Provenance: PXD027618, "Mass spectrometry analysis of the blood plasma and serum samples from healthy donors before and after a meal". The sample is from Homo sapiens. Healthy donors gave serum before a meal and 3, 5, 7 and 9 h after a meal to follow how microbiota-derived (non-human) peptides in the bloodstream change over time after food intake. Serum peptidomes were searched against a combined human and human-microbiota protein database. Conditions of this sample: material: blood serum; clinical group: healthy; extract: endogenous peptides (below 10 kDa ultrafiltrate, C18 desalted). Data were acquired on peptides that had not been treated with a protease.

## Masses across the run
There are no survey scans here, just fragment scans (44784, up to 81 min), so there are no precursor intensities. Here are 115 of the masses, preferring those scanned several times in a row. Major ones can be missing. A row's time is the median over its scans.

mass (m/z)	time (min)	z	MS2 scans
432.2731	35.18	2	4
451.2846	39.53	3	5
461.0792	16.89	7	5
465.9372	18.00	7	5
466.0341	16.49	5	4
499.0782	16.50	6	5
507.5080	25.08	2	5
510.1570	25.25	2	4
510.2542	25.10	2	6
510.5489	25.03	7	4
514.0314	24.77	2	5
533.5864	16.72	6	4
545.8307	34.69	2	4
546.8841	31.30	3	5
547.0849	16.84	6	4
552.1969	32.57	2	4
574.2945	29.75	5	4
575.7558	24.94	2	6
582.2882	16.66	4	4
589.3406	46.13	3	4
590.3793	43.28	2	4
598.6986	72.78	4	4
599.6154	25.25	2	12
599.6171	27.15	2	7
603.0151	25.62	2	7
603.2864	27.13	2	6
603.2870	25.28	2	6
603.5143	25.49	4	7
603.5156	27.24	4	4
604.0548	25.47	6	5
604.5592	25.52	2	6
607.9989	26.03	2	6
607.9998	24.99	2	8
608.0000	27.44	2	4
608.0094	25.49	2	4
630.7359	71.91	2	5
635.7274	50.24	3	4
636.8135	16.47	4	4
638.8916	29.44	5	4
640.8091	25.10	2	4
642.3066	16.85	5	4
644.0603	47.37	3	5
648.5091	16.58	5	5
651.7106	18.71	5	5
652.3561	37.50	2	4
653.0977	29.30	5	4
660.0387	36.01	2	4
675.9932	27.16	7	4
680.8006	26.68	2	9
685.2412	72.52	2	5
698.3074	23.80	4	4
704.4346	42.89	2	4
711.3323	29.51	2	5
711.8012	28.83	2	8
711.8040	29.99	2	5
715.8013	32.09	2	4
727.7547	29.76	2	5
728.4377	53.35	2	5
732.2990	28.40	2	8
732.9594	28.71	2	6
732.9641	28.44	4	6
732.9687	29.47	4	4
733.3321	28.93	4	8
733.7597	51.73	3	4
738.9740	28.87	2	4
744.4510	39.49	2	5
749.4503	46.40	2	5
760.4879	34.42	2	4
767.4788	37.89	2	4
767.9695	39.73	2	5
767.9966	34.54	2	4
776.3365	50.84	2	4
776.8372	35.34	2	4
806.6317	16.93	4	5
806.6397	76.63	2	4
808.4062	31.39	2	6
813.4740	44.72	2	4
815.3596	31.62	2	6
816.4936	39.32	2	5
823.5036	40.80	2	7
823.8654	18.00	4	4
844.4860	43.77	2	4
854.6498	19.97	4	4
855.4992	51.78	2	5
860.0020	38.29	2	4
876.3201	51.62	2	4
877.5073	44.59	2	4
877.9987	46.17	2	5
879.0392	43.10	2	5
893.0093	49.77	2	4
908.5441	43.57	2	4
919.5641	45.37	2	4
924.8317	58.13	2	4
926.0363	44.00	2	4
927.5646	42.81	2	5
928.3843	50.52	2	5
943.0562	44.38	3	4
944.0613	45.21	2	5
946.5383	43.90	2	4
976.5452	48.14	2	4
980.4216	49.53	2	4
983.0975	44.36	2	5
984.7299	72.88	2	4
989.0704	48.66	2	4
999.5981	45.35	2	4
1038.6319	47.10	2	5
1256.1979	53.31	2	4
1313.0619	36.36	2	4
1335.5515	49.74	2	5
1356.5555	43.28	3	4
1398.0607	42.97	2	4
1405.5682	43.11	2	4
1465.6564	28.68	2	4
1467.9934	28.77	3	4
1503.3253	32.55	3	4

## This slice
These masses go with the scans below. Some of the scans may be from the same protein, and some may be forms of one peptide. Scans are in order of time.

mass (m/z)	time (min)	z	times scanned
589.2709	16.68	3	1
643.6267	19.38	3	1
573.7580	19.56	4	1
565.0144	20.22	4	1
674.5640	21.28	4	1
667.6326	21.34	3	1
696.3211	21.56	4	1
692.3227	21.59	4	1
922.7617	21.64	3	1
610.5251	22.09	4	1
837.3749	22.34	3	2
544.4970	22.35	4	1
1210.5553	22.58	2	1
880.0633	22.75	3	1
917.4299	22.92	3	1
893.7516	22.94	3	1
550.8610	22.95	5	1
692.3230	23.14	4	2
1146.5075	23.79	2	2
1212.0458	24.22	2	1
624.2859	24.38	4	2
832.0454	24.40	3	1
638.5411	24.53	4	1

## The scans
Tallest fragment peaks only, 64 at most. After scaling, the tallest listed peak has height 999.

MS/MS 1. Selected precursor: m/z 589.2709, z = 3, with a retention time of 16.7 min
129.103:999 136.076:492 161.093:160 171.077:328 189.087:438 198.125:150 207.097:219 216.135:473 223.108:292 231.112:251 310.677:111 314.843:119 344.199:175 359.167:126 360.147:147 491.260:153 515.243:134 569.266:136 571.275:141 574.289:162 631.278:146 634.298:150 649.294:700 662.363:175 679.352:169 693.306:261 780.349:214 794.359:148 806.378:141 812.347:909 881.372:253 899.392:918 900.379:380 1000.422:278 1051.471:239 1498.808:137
Matched peaks:
y2 +ST: 207.097
y6: 649.294
y7 +Y: 812.347
y8 +S: 899.392
y9 +T: 1000.422
b2 +SK: 216.135
b3 +Q: 344.199
b4 +F: 491.260
b6 +TS: 679.352
b14++: 780.349
y2-H2O: 189.087
y6-H2O: 631.278
y8-H2O: 881.372
b2-H2O: 198.125
b5-H2O: 574.289
imm(Y): 136.076
Top candidate: SKQFTSSTSYNRGDST (confident)
Source protein: Fibrinogen alpha chain (FGA, P02671)

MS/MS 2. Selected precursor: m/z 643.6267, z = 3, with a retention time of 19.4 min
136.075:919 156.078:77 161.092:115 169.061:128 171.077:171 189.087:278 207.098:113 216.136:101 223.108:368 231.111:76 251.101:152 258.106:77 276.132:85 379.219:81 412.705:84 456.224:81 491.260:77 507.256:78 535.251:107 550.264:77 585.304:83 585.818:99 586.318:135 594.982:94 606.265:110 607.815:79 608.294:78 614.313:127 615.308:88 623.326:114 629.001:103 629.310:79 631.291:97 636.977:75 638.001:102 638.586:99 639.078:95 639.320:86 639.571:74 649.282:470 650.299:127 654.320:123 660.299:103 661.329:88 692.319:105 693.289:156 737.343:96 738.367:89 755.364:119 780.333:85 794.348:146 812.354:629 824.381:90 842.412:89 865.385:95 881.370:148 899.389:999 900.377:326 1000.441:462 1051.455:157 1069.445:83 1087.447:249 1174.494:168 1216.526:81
Relative to scan 1, this peptide measures about 163.07 Da heavier. The peaks in common include that scan's y2, y6, y7, y8 and y9. Shifted by that mass: that scan's b3 to 507.256 (b4 here), b4 to 654.320 (b5 here), b6 to 842.412 (b7 here).
Matched peaks:
y2 +ST: 207.098
y5 +RGD: 535.251
y6 +N: 649.282
y7 +Y: 812.354
y8 +S: 899.389
y9 +T: 1000.441
y10 +S: 1087.447
y11 +S: 1174.494
b2 +YS: 251.101
b4 +KQ: 507.256
b5 +F: 654.320
b6 +T: 755.364
b7 +S: 842.412
y2-H2O: 189.087
y6-H2O: 631.291
y7-H2O: 794.348
y8-H2O: 881.370
y10-H2O: 1069.445
b7-H2O: 824.381
b7-H2O++: 412.705
b8-H2O++: 456.224
b10-H2O++: 550.264
a2: 223.108
internal SK: 216.136
internal QF: 276.132
internal SKQF: 491.260
imm(Y): 136.075
Top candidate: YSKQFTSSTSYNRGDST (confident)
Source protein: Fibrinogen alpha chain (FGA, P02671)

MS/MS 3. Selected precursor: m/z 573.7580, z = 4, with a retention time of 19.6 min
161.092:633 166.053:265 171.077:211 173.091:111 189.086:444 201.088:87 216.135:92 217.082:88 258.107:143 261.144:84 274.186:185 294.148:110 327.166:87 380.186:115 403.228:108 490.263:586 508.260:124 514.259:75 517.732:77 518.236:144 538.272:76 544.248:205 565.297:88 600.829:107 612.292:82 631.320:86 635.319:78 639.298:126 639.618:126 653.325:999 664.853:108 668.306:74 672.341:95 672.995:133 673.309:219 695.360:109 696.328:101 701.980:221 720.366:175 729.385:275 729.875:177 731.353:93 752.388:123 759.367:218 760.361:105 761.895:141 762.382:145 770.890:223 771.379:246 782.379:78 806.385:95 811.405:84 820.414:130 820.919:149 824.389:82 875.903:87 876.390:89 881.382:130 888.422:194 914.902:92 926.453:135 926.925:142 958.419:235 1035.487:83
Matched peaks:
y1 +M[Oxidation]: 166.053
y2 +K: 294.148
y4 +SY: 544.248
y5 +K: 672.341
y6 +S: 759.367
y6++: 380.186
y7 +E: 888.422
y8 +F: 1035.487
y8++: 518.236
y10++ +ST: 612.292
y15++: 914.902
y16++ +S: 958.419
y16+++: 639.298
y18+++ +ST: 701.980
b2 +TS: 189.086
y14-H2O++: 824.389
b2-H2O: 171.077
b3-H2O: 258.107
a2: 161.092
Top candidate: TSSTSYNRGDSTFESKSYKM[Oxidation] (confident)
Source protein: Fibrinogen alpha chain (FGA, P02671)

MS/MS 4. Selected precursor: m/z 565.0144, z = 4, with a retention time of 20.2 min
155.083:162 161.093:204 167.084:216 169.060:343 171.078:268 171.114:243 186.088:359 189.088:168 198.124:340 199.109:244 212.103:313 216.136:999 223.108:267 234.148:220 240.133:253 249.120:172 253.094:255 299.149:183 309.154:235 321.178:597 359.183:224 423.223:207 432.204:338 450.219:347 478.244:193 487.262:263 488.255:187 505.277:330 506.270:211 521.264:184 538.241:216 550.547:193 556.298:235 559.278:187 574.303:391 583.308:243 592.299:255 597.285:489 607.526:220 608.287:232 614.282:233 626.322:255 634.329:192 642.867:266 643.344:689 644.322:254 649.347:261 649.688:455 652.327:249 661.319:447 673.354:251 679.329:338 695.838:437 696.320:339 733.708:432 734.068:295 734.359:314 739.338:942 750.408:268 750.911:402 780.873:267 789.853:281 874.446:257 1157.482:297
Matched peaks:
y2 +KS: 234.148
y3 +S: 321.178
y3++: 161.093
y4 +E: 450.219
y5 +F: 597.285
y5++: 299.149
y11++: 614.282
y13++ +SY: 739.338
y14++ +T: 789.853
b4: 505.277
b5 +S: 592.299
b6 +S: 679.329
y2-H2O: 216.136
y4-H2O: 432.204
b2-NH3: 240.133
b4-H2O: 487.262
b4-NH3: 488.255
b5-H2O: 574.303
b6-H2O: 661.319
Top candidate: KQFTSSTSYNRGDSTFESKS (probable)
Source protein: Fibrinogen alpha chain (FGA, P02671)

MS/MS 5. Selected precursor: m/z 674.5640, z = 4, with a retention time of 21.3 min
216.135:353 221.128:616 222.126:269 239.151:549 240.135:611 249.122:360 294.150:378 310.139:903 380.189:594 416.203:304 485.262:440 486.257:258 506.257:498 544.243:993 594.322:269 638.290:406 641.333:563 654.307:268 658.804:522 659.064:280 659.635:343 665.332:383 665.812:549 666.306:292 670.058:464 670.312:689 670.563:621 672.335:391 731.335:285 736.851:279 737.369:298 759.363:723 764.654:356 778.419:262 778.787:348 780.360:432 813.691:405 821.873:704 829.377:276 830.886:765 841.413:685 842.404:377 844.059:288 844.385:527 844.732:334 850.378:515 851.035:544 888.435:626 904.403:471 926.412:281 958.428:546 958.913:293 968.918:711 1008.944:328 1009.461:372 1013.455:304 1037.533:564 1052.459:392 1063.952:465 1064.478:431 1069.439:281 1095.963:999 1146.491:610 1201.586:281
Compared with scan 3, this peptide measures about 403.22 Da heavier. Shared peaks include scan 3's y2, y4, y5, y6, y6++ and y16++.
Matched peaks:
y2 +KM[Oxidation]: 294.150
y4 +SY: 544.243
y5 +K: 672.335
y6 +S: 759.363
y6++: 380.189
y16++: 958.428
y17++ +T: 1008.944
y18++ +S: 1052.459
y19++ +S: 1095.963
y20++ +T: 1146.491
y20+++: 764.654
y21+++ +F: 813.691
b13++: 736.851
b14++ +S: 780.360
b15++ +T: 830.886
b16++ +F: 904.403
b17++ +E: 968.918
b22+++: 844.059
b2-H2O: 239.151
b2-NH3: 240.135
b8-NH3: 850.378
b9-NH3: 1013.455
b15-H2O++: 821.873
parent-H2O++++: 670.058
parent-NH3++++: 670.312
internal SK: 216.135
internal FT-CO: 221.128
internal FT: 249.122
parent-NH3++++ isotope: 670.563
Top candidate: KQFTSSTSYNRGDSTFESKSYKM[Oxidation] (confident)
Source protein: Fibrinogen alpha chain (FGA, P02671)

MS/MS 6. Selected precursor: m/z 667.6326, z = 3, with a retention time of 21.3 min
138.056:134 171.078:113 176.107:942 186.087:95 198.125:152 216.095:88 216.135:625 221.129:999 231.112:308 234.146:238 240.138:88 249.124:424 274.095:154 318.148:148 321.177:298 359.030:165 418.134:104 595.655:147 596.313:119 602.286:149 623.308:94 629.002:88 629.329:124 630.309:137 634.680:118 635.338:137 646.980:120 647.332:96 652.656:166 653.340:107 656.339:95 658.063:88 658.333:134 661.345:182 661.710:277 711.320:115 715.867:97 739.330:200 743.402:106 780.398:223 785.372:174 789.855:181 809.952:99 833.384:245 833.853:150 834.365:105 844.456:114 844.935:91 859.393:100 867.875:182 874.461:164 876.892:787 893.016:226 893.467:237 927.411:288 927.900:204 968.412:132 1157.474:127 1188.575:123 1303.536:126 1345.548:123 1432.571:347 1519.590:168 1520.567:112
Compared with scan 4, the neutral mass is about 256.15 Da lighter. Recurring here: that scan's y2, y3, y13++ and y14++. Moved by the same mass: scan 4's b4 to 249.124 (b2 here).
Matched peaks:
y2 +KS: 234.146
y3 +S: 321.177
y7: 785.372
y13++: 739.330
y14++ +T: 789.855
y15++ +S: 833.384
y16++ +S: 876.892
y17++ +T: 927.411
b2 +FT: 249.124
b12: 1303.536
y2-H2O: 216.135
y16-H2O++: 867.875
b2-H2O: 231.112
b3-H2O: 318.148
a2: 221.129
Top candidate: FTSSTSYNRGDSTFESKS (confident)
Source protein: Fibrinogen alpha chain (FGA, P02671)

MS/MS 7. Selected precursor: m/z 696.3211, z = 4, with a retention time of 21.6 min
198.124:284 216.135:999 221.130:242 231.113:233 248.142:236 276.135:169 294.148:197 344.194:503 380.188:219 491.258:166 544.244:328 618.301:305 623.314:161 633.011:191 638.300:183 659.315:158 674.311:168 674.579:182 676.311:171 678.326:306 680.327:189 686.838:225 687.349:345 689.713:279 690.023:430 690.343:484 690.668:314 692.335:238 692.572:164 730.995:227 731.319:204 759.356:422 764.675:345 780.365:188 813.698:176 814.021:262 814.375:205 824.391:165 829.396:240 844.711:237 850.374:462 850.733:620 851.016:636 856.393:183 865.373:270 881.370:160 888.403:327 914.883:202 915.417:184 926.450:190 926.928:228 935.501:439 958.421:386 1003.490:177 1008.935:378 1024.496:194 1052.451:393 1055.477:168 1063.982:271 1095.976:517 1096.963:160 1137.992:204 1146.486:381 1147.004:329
Relative to scan 5, the neutral mass is about 87.03 Da heavier. Shared peaks include scan 5's y6, y6++, y16++, y17++, y18++, y19++, y20++ and y21+++. Moved by the same mass, divided by the ion's charge: scan 5's b13++ to 780.365 (b14++ here).
Matched peaks:
y2 +KM[Oxidation]: 294.148
y4 +SY: 544.244
y6 +SK: 759.356
y6++: 380.188
y7 +E: 888.403
y16++: 958.421
y17++ +T: 1008.935
y18++ +S: 1052.451
y19++ +S: 1095.976
y19+++: 730.995
y20++ +T: 1146.486
y20+++: 764.675
y21+++ +F: 813.698
y22+++ +Q: 856.393
b2 +SK: 216.135
b3 +Q: 344.194
b4 +F: 491.258
b14++: 780.365
y2-H2O: 276.135
y14-H2O++: 824.391
y19-CH4SO++: 1063.982
y20-NH3++: 1137.992
b2-H2O: 198.124
Top candidate: SKQFTSSTSYNRGDSTFESKSYKM[Oxidation] (confident)
Source protein: Fibrinogen alpha chain (FGA, P02671)

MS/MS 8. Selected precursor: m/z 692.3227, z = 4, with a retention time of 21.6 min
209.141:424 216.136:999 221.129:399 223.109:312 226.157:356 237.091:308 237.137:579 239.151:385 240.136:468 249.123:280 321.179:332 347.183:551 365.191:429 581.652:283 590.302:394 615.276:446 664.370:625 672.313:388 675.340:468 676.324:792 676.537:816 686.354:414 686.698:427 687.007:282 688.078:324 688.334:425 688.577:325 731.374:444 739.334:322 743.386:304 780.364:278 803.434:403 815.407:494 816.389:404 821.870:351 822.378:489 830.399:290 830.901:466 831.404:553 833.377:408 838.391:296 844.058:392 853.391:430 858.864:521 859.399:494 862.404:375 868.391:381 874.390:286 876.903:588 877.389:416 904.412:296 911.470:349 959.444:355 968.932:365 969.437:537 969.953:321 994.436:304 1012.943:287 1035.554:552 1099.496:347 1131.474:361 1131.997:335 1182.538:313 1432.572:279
Compared with scan 5, this peptide measures about 71.03 Da heavier. Recurring here: scan 5's b14++, b16++, b17++ and b22+++. Moved by the same mass: scan 5's y2 to 365.191 (y3 here), y4 to 615.276 (y5 here), y5 to 743.386 (y6 here), y6 to 830.399 (y7 here).
Matched peaks:
y2 +M[Oxidation]A: 237.091
y3 +K: 365.191
y5 +SY: 615.276
y6 +K: 743.386
y7 +S: 830.399
y8 +E: 959.444
b14++: 780.364
b16++ +TF: 904.412
b17++ +E: 968.932
b22+++: 844.058
b2-H2O: 239.151
b2-NH3: 240.136
b15-H2O++: 821.870
b15-NH3++: 822.378
parent-CH4SO++++: 676.324
parent-NH3++++: 688.078
parent-NH3++++ isotope: 688.334
b17++ isotope: 969.437
Top candidate: KQFTSSTSYNRGDSTFESKSYKM[Oxidation]A (probable)
Source protein: Fibrinogen alpha chain (FGA, P02671)

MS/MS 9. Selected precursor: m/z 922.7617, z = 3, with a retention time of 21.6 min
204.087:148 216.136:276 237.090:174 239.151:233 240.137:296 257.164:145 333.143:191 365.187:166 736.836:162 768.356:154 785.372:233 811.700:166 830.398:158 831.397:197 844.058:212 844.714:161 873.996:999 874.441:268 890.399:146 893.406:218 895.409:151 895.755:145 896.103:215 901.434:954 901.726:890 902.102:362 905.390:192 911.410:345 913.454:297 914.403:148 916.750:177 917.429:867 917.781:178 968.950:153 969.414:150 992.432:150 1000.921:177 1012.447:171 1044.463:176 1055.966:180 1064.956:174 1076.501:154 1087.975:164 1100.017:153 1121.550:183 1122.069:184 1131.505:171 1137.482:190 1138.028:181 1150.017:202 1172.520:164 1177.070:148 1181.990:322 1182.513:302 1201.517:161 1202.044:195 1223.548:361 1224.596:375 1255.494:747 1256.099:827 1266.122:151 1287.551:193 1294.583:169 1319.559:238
The same neutral mass as scan 8, in a different charge state and at about the same time. Recurring here: scan 8's b17++, y2, y3 and y7.
Matched peaks:
y2 +M[Oxidation]A: 237.090
y3 +K: 365.187
y7: 830.398
y11: 1294.583
y18++: 1044.463
y19++ +S: 1087.975
y20++ +S: 1131.505
b2 +KQ: 257.164
b13++: 736.836
b17++: 968.950
b18++ +S: 1012.447
b19++ +K: 1076.501
b2-H2O: 239.151
b2-NH3: 240.137
b16-H2O++: 895.409
parent-H2O+++: 916.750
Top candidate: KQFTSSTSYNRGDSTFESKSYKM[Oxidation]A (probable)
Source protein: Fibrinogen alpha chain (FGA, P02671)

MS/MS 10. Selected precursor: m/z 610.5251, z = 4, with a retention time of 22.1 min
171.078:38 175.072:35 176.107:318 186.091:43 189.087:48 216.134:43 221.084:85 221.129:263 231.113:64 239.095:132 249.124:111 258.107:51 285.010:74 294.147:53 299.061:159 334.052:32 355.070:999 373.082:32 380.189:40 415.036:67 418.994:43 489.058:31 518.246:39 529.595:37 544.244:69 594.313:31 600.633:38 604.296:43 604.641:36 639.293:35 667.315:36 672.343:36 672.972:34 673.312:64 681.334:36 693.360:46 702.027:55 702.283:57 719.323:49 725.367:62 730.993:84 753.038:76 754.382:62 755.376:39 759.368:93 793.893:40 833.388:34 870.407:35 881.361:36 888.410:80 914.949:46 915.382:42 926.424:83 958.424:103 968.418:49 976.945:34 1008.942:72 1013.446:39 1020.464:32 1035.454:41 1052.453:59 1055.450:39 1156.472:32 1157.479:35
Relative to scan 3, this peptide measures about 147.07 Da heavier. Shared peaks include that scan's y4, y5, y6, y6++, y7, y8++, y16++ and y16+++.
Matched peaks:
y2 +KM[Oxidation]: 294.147
y4 +SY: 544.244
y5 +K: 672.343
y6 +S: 759.368
y6++: 380.189
y7 +E: 888.410
y8++ +F: 518.246
y14++: 833.388
y16++ +SY: 958.424
y16+++: 639.293
y17++ +T: 1008.942
y17+++: 672.972
y18++ +S: 1052.453
y19+++ +S: 730.993
b2 +FT: 249.124
y7-H2O: 870.407
y16-CH4SO++: 926.424
y18-CH4SO++: 1020.464
b2-H2O: 231.113
a2: 221.129
y17+++ isotope: 673.312
Top candidate: FTSSTSYNRGDSTFESKSYKM[Oxidation] (confident)
Source protein: Fibrinogen alpha chain (FGA, P02671)

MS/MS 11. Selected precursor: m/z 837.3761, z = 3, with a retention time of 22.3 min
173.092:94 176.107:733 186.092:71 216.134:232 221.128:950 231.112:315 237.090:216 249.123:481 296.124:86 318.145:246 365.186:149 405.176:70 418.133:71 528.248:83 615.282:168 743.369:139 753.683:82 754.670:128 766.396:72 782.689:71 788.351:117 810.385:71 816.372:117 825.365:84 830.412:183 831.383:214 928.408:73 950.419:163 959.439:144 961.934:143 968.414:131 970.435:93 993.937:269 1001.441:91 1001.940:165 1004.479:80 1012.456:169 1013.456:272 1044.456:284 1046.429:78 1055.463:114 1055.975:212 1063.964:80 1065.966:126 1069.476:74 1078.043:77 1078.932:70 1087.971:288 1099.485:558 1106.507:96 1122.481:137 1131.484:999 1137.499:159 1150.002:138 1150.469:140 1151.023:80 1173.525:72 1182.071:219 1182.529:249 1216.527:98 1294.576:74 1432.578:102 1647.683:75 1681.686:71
Against scan 10, this peptide measures about 71.04 Da heavier. The peaks in common include that scan's b2. Moved by the same mass: scan 10's y2 to 365.186 (y3 here), y4 to 615.282 (y5 here), y5 to 743.369 (y6 here), y6 to 830.412 (y7 here), y7 to 959.439 (y8 here).
Matched peaks:
y2 +M[Oxidation]A: 237.090
y3 +K: 365.186
y4 +Y: 528.248
y5 +S: 615.282
y6 +K: 743.369
y7 +S: 830.412
y8 +E: 959.439
y9 +F: 1106.507
y11 +ST: 1294.576
y16++: 950.419
y17++ +S: 993.937
y19++ +ST: 1087.971
y20++ +S: 1131.484
y21+++ +T: 788.351
b2 +FT: 249.123
b9: 1044.456
b11 +GD: 1216.527
b20++: 1137.499
y2-CH4SO: 173.092
y17-CH4SO++: 961.934
y19-CH4SO++: 1055.975
y20-CH4SO++: 1099.485
y20-H2O++: 1122.481
y21-NH3++: 1173.525
b2-H2O: 231.112
b3-H2O: 318.145
b4-H2O: 405.176
a2: 221.128
parent-H2O+++: 831.383
internal SK: 216.134
Top candidate: FTSSTSYNRGDSTFESKSYKM[Oxidation]A (confident)
Source protein: Fibrinogen alpha chain (FGA, P02671)

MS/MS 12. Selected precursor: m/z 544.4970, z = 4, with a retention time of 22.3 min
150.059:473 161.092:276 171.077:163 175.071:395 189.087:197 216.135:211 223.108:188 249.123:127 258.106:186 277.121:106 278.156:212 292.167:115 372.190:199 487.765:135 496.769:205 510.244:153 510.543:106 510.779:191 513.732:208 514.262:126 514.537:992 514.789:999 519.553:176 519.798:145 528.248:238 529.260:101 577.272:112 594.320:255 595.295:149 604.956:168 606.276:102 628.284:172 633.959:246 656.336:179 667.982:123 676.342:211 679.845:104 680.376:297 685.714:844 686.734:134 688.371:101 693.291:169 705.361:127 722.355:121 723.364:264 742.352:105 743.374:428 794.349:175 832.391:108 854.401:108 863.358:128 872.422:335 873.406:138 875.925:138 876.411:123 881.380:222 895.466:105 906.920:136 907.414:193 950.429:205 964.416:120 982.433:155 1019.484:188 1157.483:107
Matched peaks:
y1 +M: 150.059
y2 +K: 278.156
y4 +SY: 528.248
y5 +K: 656.336
y6 +S: 743.374
y6++: 372.190
y7 +E: 872.422
y8 +F: 1019.484
y8++: 510.244
y15++: 906.920
y15+++: 604.956
y16++ +S: 950.429
y16+++: 633.959
b2 +SS: 175.071
y7-H2O: 854.401
b3-H2O: 258.106
y15++ isotope: 907.414
Top candidate: SSTSYNRGDSTFESKSYKM (confident)
Source protein: Fibrinogen alpha chain (FGA, P02671)

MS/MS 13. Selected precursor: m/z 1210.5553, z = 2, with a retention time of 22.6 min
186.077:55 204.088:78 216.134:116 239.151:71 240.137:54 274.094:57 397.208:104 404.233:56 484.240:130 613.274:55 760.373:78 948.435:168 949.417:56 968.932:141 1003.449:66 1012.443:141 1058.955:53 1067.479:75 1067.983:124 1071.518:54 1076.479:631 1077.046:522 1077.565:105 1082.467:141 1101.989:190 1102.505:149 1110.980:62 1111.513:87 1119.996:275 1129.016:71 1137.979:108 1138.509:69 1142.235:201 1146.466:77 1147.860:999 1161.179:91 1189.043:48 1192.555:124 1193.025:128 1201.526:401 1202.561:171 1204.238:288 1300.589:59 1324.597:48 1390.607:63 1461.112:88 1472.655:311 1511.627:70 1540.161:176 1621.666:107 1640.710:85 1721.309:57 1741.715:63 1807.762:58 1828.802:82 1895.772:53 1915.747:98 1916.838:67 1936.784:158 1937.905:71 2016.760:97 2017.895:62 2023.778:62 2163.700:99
Relative to scan 4, this peptide measures about 163.07 Da heavier. Moved by the same mass: scan 4's y2 to 397.208 (y3 here), y3 to 484.240 (y4 here), y4 to 613.274 (y5 here).
Matched peaks:
y3 +KSY: 397.208
y4 +S: 484.240
y5 +E: 613.274
y8 +STF: 948.435
y12: 1390.607
y14 +SY: 1640.710
y16 +ST: 1828.802
y19++ +FTS: 1082.467
b3 +KQF: 404.233
b13: 1472.655
b17++: 968.932
b18++ +S: 1012.443
b19++ +K: 1076.479
b20++ +S: 1119.996
y17-H2O++: 949.417
y20-NH3++: 1137.979
b2-H2O: 239.151
b2-NH3: 240.137
b18-H2O++: 1003.449
b19-H2O++: 1067.479
b19-NH3++: 1067.983
b20-NH3++: 1111.513
parent-H2O++: 1201.526
Top candidate: KQFTSSTSYNRGDSTFESKSY (confident)
Source protein: Fibrinogen alpha chain (FGA, P02671)

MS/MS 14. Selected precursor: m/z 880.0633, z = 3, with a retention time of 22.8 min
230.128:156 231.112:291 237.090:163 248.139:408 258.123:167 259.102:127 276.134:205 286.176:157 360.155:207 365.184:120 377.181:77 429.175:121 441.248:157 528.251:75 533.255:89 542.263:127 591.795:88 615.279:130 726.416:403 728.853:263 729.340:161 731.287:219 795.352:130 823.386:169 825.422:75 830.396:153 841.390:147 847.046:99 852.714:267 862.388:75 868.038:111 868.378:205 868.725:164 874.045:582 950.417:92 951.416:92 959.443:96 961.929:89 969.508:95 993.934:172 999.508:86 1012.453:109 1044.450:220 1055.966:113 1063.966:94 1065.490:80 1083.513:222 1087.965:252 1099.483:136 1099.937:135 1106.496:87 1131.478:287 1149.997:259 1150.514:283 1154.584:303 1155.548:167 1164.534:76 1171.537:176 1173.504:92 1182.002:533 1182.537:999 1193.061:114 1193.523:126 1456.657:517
Compared with scan 11, the neutral mass is about 128.06 Da heavier. Recurring here: scan 11's y2, y3, y4, y5, y7, y8, y16++ and y17++. Shifted by that mass: that scan's b2 to 377.181 (b3 here).
Matched peaks:
y2 +M[Oxidation]A: 237.090
y3 +K: 365.184
y4 +Y: 528.251
y5 +S: 615.279
y7 +SK: 830.396
y8 +E: 959.443
y16++: 950.417
y17++ +S: 993.934
y18++ +T: 1044.450
b2 +QF: 276.134
b3 +T: 377.181
b18++: 1012.453
b19++ +S: 1055.966
y21-NH3++: 1173.504
b2-H2O: 258.123
b3-NH3: 360.155
a2: 248.139
parent-H2O+++: 874.045
Top candidate: QFTSSTSYNRGDSTFESKSYKM[Oxidation]A (confident)
Source protein: Fibrinogen alpha chain (FGA, P02671)

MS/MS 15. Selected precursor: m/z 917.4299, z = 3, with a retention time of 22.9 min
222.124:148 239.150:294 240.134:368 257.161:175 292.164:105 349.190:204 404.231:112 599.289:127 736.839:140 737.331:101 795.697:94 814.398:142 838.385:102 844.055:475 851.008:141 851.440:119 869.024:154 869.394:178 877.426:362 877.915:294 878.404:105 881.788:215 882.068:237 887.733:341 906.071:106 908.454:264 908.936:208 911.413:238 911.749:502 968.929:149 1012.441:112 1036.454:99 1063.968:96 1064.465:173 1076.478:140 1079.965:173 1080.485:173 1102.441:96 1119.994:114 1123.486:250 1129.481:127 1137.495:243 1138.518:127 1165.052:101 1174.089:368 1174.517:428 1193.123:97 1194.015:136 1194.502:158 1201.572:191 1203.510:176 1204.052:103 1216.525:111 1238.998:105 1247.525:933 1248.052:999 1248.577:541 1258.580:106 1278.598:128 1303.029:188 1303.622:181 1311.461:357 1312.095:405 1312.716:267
Relative to scan 8, the neutral mass is about 15.99 Da lighter. Recurring here: scan 8's b17++. Shifted by that mass: scan 8's y3 to 349.190, y5 to 599.289, y7 to 814.398.
Matched peaks:
y3 +KMA: 349.190
y5 +SY: 599.289
y7 +SK: 814.398
y11: 1278.598
y18++: 1036.454
y20++ +SS: 1123.486
b2 +KQ: 257.161
b3 +F: 404.231
b13++: 736.839
b17++: 968.929
b18++ +S: 1012.441
b21++ +KSY: 1201.572
b2-H2O: 239.150
b2-NH3: 240.134
parent-H2O+++: 911.413
parent-NH3+++: 911.749
Top candidate: KQFTSSTSYNRGDSTFESKSYKMA (probable)
Source protein: Fibrinogen alpha chain (FGA, P02671)

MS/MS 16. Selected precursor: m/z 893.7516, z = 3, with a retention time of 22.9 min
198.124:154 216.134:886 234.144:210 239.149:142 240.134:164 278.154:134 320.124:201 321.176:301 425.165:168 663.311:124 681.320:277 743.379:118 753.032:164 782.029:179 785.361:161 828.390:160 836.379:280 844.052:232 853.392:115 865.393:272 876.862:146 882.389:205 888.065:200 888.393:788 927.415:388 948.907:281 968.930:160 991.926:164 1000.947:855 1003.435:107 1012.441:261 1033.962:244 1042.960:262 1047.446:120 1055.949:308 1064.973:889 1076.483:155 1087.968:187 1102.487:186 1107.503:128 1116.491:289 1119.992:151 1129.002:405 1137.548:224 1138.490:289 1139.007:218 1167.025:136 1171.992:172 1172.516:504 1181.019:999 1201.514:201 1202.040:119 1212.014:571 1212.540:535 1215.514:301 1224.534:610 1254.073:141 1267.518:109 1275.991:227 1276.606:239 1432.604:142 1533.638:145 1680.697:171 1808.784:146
Against scan 5, this peptide measures about 15.99 Da lighter. Shared peaks include scan 5's b17++. Shifted by that mass, divided by the ion's charge: that scan's y2 to 278.154, y6 to 743.379, y17++ to 1000.947, y19++ to 1087.968, y20++ to 1138.490.
Matched peaks:
y2 +KM: 278.154
y6: 743.379
y17++: 1000.947
y19++ +SS: 1087.968
y20++ +T: 1138.490
y21++ +F: 1212.014
b17++: 968.930
b18++ +S: 1012.441
b19++ +K: 1076.483
b20++ +S: 1119.992
b21++ +Y: 1201.514
y17-H2O++: 991.926
b2-H2O: 239.149
b2-NH3: 240.134
b18-H2O++: 1003.435
parent-NH3+++: 888.065
Top candidate: KQFTSSTSYNRGDSTFESKSYKM (probable)
Source protein: Fibrinogen alpha chain (FGA, P02671)

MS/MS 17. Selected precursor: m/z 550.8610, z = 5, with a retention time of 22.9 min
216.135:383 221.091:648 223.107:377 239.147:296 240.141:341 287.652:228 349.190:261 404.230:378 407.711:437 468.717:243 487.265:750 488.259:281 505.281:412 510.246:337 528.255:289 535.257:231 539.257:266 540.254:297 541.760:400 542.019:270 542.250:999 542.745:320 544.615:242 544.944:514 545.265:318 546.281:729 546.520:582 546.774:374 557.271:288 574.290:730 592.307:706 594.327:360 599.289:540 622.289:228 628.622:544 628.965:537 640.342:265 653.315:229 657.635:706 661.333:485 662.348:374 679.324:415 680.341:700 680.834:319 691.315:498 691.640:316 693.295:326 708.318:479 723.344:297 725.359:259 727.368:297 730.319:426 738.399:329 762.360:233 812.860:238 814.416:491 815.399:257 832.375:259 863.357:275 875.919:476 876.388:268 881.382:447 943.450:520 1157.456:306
Same neutral mass as scan 15, in a different charge state and at about the same time. The peaks in common include scan 15's b3, y3, y5 and y7.
Matched peaks:
y2 +MA: 221.091
y3 +K: 349.190
y5 +SY: 599.289
y6 +K: 727.368
y7 +S: 814.416
y7++: 407.711
y8 +E: 943.450
y16+++: 628.622
y17+++ +S: 657.635
y18+++ +T: 691.315
b3 +KQF: 404.230
b4 +T: 505.281
b5 +S: 592.307
b12++: 679.324
b2-H2O: 239.147
b4-H2O: 487.265
b4-NH3: 488.259
b5-H2O: 574.290
b5-H2O++: 287.652
b6-H2O: 661.333
Top candidate: KQFTSSTSYNRGDSTFESKSYKMA (confident)
Source protein: Fibrinogen alpha chain (FGA, P02671)

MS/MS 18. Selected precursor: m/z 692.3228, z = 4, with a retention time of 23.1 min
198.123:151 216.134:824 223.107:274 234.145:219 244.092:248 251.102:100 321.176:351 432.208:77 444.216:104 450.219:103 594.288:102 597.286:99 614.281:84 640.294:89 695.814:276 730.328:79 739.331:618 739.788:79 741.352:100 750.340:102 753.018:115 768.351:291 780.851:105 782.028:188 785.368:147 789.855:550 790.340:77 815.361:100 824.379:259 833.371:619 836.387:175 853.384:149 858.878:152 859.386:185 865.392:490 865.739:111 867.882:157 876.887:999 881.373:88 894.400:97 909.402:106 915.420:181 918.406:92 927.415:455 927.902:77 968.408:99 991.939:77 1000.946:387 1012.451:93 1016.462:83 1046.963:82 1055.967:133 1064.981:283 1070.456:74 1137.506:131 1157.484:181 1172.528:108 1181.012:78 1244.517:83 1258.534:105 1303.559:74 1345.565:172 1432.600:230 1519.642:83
Relative to scan 16, the neutral mass is about 87.03 Da heavier. Recurring here: scan 16's y17++. Moved by the same mass, divided by the ion's charge: that scan's b17++ to 1012.451 (b18++ here), b18++ to 1055.967 (b19++ here).
Matched peaks:
y13++: 768.351
y17++: 1000.946
b2 +SK: 216.134
b18++: 1012.451
b19++ +S: 1055.967
y17-H2O++: 991.939
b2-H2O: 198.123
b15-NH3++: 815.361
b16-H2O++: 865.392
b19-H2O++: 1046.963
internal ESKS: 432.208
Top candidate: SKQFTSSTSYNRGDSTFESKSYKM (possible)
Source protein: Fibrinogen alpha chain (FGA, P02671), if the peptide is right

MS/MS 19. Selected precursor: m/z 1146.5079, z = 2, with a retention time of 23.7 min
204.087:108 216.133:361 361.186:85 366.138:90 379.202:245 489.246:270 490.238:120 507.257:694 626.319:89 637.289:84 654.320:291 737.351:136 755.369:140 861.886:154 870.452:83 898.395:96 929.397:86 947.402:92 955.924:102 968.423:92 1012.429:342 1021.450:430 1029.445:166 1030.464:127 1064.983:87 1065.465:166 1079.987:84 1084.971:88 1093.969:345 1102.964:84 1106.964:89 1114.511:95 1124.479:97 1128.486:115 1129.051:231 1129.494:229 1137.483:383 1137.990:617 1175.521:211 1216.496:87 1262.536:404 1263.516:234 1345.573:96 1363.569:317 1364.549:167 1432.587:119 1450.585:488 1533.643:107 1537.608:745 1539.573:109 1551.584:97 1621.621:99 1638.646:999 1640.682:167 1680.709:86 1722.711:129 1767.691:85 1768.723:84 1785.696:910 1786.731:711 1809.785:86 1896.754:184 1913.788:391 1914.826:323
Against scan 2, this peptide measures about 363.14 Da heavier. Shared peaks include scan 2's b4, b5 and b6. Shifted by that mass: that scan's y5 to 898.395 (y8 here), y6 to 1012.429 (y9 here), y8 to 1262.536 (y11 here), y9 to 1363.569 (y12 here), y10 to 1450.585 (y13 here).
Matched peaks:
y8: 898.395
y9 +N: 1012.429
y11 +SY: 1262.536
y12 +T: 1363.569
y13 +S: 1450.585
y14 +S: 1537.608
y15 +T: 1638.646
y17 +QF: 1913.788
y18++ +K: 1021.450
y19++ +S: 1064.983
b3 +YSK: 379.202
b4 +Q: 507.257
b5 +F: 654.320
b6 +T: 755.369
b9 +SST: 1030.464
b15++: 861.886
b16 +S: 1809.785
b17++ +T: 955.924
b18++ +F: 1029.445
b19++ +E: 1093.969
y12-H2O: 1345.573
y13-H2O: 1432.587
y15-NH3: 1621.621
y16-NH3: 1768.723
y17-NH3: 1896.754
b3-H2O: 361.186
b4-H2O: 489.246
b4-NH3: 490.238
b5-NH3: 637.289
b6-H2O: 737.351
b17-NH3++: 947.402
b19-H2O++: 1084.971
parent-H2O++: 1137.483
parent-NH3++: 1137.990
internal SK: 216.133
Top candidate: YSKQFTSSTSYNRGDSTFES (confident)
Source protein: Fibrinogen alpha chain (FGA, P02671)

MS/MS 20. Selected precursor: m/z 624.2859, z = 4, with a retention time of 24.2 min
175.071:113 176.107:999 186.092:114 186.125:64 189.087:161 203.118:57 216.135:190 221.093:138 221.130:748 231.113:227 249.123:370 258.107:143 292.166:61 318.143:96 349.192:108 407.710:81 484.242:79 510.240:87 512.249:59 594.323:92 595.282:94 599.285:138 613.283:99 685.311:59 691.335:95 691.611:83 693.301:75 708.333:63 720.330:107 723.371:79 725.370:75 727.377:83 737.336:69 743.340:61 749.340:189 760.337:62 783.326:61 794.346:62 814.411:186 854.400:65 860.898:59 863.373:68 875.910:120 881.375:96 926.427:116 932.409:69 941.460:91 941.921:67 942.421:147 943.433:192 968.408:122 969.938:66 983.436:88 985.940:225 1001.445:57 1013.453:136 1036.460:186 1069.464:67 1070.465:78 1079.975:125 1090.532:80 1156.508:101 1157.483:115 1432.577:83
Compared with scan 11, this peptide measures about 15.99 Da lighter. Shared peaks include that scan's b2. Shifted by that mass: scan 11's y2 to 221.093, y3 to 349.192, y4 to 512.249, y5 to 599.285, y6 to 727.377.
Matched peaks:
y2 +MA: 221.093
y3 +K: 349.192
y4 +Y: 512.249
y5 +S: 599.285
y6 +K: 727.377
y7 +S: 814.411
y7++: 407.710
y9 +FE: 1090.532
y15++: 860.898
y16++ +Y: 942.421
y17++ +S: 985.940
y18++ +T: 1036.460
y19++ +S: 1079.975
y19+++: 720.330
y20+++ +S: 749.340
b2 +FT: 249.123
y8-NH3: 926.427
b2-H2O: 231.113
b3-H2O: 318.143
b18-NH3++: 983.436
a2: 221.130
internal SS: 175.071
internal TS: 189.087
internal SK: 216.135
internal YK: 292.166
internal SYKM: 510.240
Top candidate: FTSSTSYNRGDSTFESKSYKMA (confident)
Source protein: Fibrinogen alpha chain (FGA, P02671)

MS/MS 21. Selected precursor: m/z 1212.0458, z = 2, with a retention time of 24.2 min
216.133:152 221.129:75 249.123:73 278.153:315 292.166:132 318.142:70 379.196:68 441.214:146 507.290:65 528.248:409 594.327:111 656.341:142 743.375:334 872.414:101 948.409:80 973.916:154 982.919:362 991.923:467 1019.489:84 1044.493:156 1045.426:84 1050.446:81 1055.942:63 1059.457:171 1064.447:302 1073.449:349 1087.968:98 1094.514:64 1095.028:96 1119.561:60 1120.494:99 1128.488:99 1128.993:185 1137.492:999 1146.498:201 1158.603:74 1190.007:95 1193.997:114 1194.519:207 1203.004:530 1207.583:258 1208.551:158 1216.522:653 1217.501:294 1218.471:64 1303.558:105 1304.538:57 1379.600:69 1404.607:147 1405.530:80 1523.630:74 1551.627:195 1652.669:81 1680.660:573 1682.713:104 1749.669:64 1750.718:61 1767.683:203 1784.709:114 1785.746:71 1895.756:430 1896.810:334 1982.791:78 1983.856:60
Compared with scan 10, the neutral mass is about 15.99 Da lighter. Shared peaks include that scan's b2. Moved by the same mass: scan 10's y2 to 278.153, y4 to 528.248, y5 to 656.341, y6 to 743.375, y7 to 872.414.
Matched peaks:
y2 +KM: 278.153
y3 +Y: 441.214
y4 +S: 528.248
y5 +K: 656.341
y6 +S: 743.375
y7 +E: 872.414
y8 +F: 1019.489
y10 +ST: 1207.583
y12 +GD: 1379.600
y19++: 1087.968
b2 +FT: 249.123
b9: 1044.493
b11 +GD: 1216.522
b12 +S: 1303.558
b13 +T: 1404.607
b17++: 948.409
b18++ +S: 991.923
y17-NH3: 1983.856
b3-H2O: 318.142
b16-NH3: 1750.718
b18-H2O++: 982.919
b19-H2O++: 1064.447
b20-NH3++: 1128.993
a2: 221.129
internal SK: 216.133
internal YK: 292.166
internal KSY: 379.196
internal KSYK: 507.290
Top candidate: FTSSTSYNRGDSTFESKSYKM (confident)
Source protein: Fibrinogen alpha chain (FGA, P02671)

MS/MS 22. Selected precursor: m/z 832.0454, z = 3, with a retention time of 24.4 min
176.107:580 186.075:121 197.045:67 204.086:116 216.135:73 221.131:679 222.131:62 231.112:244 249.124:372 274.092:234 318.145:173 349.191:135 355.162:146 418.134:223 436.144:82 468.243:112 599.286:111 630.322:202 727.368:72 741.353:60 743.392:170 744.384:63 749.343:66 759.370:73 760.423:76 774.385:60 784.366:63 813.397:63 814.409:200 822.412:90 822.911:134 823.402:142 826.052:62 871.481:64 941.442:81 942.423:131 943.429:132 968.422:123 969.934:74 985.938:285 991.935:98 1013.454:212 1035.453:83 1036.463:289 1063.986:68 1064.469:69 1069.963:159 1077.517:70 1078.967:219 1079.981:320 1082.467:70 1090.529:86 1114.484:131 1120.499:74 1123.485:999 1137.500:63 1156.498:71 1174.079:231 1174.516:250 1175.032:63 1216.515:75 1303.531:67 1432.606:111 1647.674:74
The same neutral mass as scan 20, at another charge and at about the same time. Shared peaks include that scan's y5, y6, y7, y9, y16++, y17++, y18++ and y19++.
Matched peaks:
y3 +KMA: 349.191
y5 +SY: 599.286
y6 +K: 727.368
y7 +S: 814.409
y9 +FE: 1090.529
y16++: 942.423
y17++ +S: 985.938
y18++ +T: 1036.463
y19++ +S: 1079.981
y20++ +S: 1123.485
b2 +FT: 249.124
b11: 1216.515
b12 +S: 1303.531
b18++: 991.935
b20++ +YK: 1137.500
y10-NH3: 1174.516
y13-H2O: 1432.606
y20-H2O++: 1114.484
b2-H2O: 231.112
b3-H2O: 318.145
b19-H2O++: 1064.469
a2: 221.131
parent-H2O+++: 826.052
internal SK: 216.135
Top candidate: FTSSTSYNRGDSTFESKSYKMA (confident)
Source protein: Fibrinogen alpha chain (FGA, P02671)

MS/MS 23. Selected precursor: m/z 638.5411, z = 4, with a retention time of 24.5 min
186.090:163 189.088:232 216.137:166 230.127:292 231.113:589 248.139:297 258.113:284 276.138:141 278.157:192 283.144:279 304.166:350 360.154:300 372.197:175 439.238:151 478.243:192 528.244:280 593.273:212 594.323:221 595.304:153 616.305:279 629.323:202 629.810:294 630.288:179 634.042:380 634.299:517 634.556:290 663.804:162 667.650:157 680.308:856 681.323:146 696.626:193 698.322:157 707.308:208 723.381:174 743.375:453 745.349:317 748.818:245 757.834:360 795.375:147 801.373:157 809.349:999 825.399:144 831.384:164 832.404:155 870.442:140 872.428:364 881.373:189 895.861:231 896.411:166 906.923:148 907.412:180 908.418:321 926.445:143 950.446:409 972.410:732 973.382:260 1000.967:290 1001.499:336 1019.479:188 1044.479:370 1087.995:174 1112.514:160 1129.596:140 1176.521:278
Against scan 21, the neutral mass is about 128.06 Da heavier. Recurring here: that scan's y2, y4, y6, y7 and y8.
Matched peaks:
y2 +KM: 278.157
y4 +SY: 528.244
y6 +SK: 743.375
y6++: 372.197
y7 +E: 872.428
y8 +F: 1019.479
y14++: 825.399
y15++ +Y: 906.923
y16++ +S: 950.446
y17++ +T: 1000.967
y17+++: 667.650
y18++ +S: 1044.479
y19++ +S: 1087.995
b2 +QF: 276.138
b21+++: 801.373
y8-H2O: 1001.499
y12-H2O++: 681.323
b3-NH3: 360.154
b12-H2O++: 663.804
b13-H2O++: 707.308
b14-H2O++: 757.834
b15-H2O++: 831.384
a2: 248.139
parent-H2O++++: 634.042
parent-NH3++++: 634.299
Top candidate: QFTSSTSYNRGDSTFESKSYKM (confident)
Source protein: Fibrinogen alpha chain (FGA, P02671)

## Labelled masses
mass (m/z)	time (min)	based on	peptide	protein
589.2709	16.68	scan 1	SKQFTSSTSYNRGDST	FGA
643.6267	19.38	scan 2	YSKQFTSSTSYNRGDST	FGA
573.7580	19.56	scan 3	TSSTSYNRGDSTFESKSYKM[Oxidation]	FGA
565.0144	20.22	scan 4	KQFTSSTSYNRGDSTFESKS	FGA
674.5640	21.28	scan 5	KQFTSSTSYNRGDSTFESKSYKM[Oxidation]	FGA
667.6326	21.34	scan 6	FTSSTSYNRGDSTFESKS	FGA
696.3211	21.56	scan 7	SKQFTSSTSYNRGDSTFESKSYKM[Oxidation]	FGA
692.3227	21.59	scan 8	KQFTSSTSYNRGDSTFESKSYKM[Oxidation]A	FGA
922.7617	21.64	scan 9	KQFTSSTSYNRGDSTFESKSYKM[Oxidation]A	FGA
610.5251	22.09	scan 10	FTSSTSYNRGDSTFESKSYKM[Oxidation]	FGA
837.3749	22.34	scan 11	FTSSTSYNRGDSTFESKSYKM[Oxidation]A	FGA
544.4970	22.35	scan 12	SSTSYNRGDSTFESKSYKM	FGA
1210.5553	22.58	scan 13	KQFTSSTSYNRGDSTFESKSY	FGA
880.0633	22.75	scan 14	QFTSSTSYNRGDSTFESKSYKM[Oxidation]A	FGA
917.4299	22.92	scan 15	KQFTSSTSYNRGDSTFESKSYKMA	FGA
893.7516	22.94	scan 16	KQFTSSTSYNRGDSTFESKSYKM	FGA
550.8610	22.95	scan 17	KQFTSSTSYNRGDSTFESKSYKMA	FGA
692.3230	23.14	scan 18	SKQFTSSTSYNRGDSTFESKSYKM (uncertain)	FGA, if the peptide is right
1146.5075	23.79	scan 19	YSKQFTSSTSYNRGDSTFES	FGA
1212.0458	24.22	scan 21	FTSSTSYNRGDSTFESKSYKM	FGA
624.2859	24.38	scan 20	FTSSTSYNRGDSTFESKSYKMA	FGA
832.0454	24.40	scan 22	FTSSTSYNRGDSTFESKSYKMA	FGA
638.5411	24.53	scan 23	QFTSSTSYNRGDSTFESKSYKM	FGA

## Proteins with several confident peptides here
- Scans 1, 2, 3, 4, 5, 6, 7, 8, 9, 10, 11, 12, 13, 14, 15, 16, 17, 19, 20, 21, 22 and 23: 15 peptides of Fibrinogen alpha chain (FGA, P02671). These scans cover residues 579-604 of its 866 residues. Scan 18 may belong here too.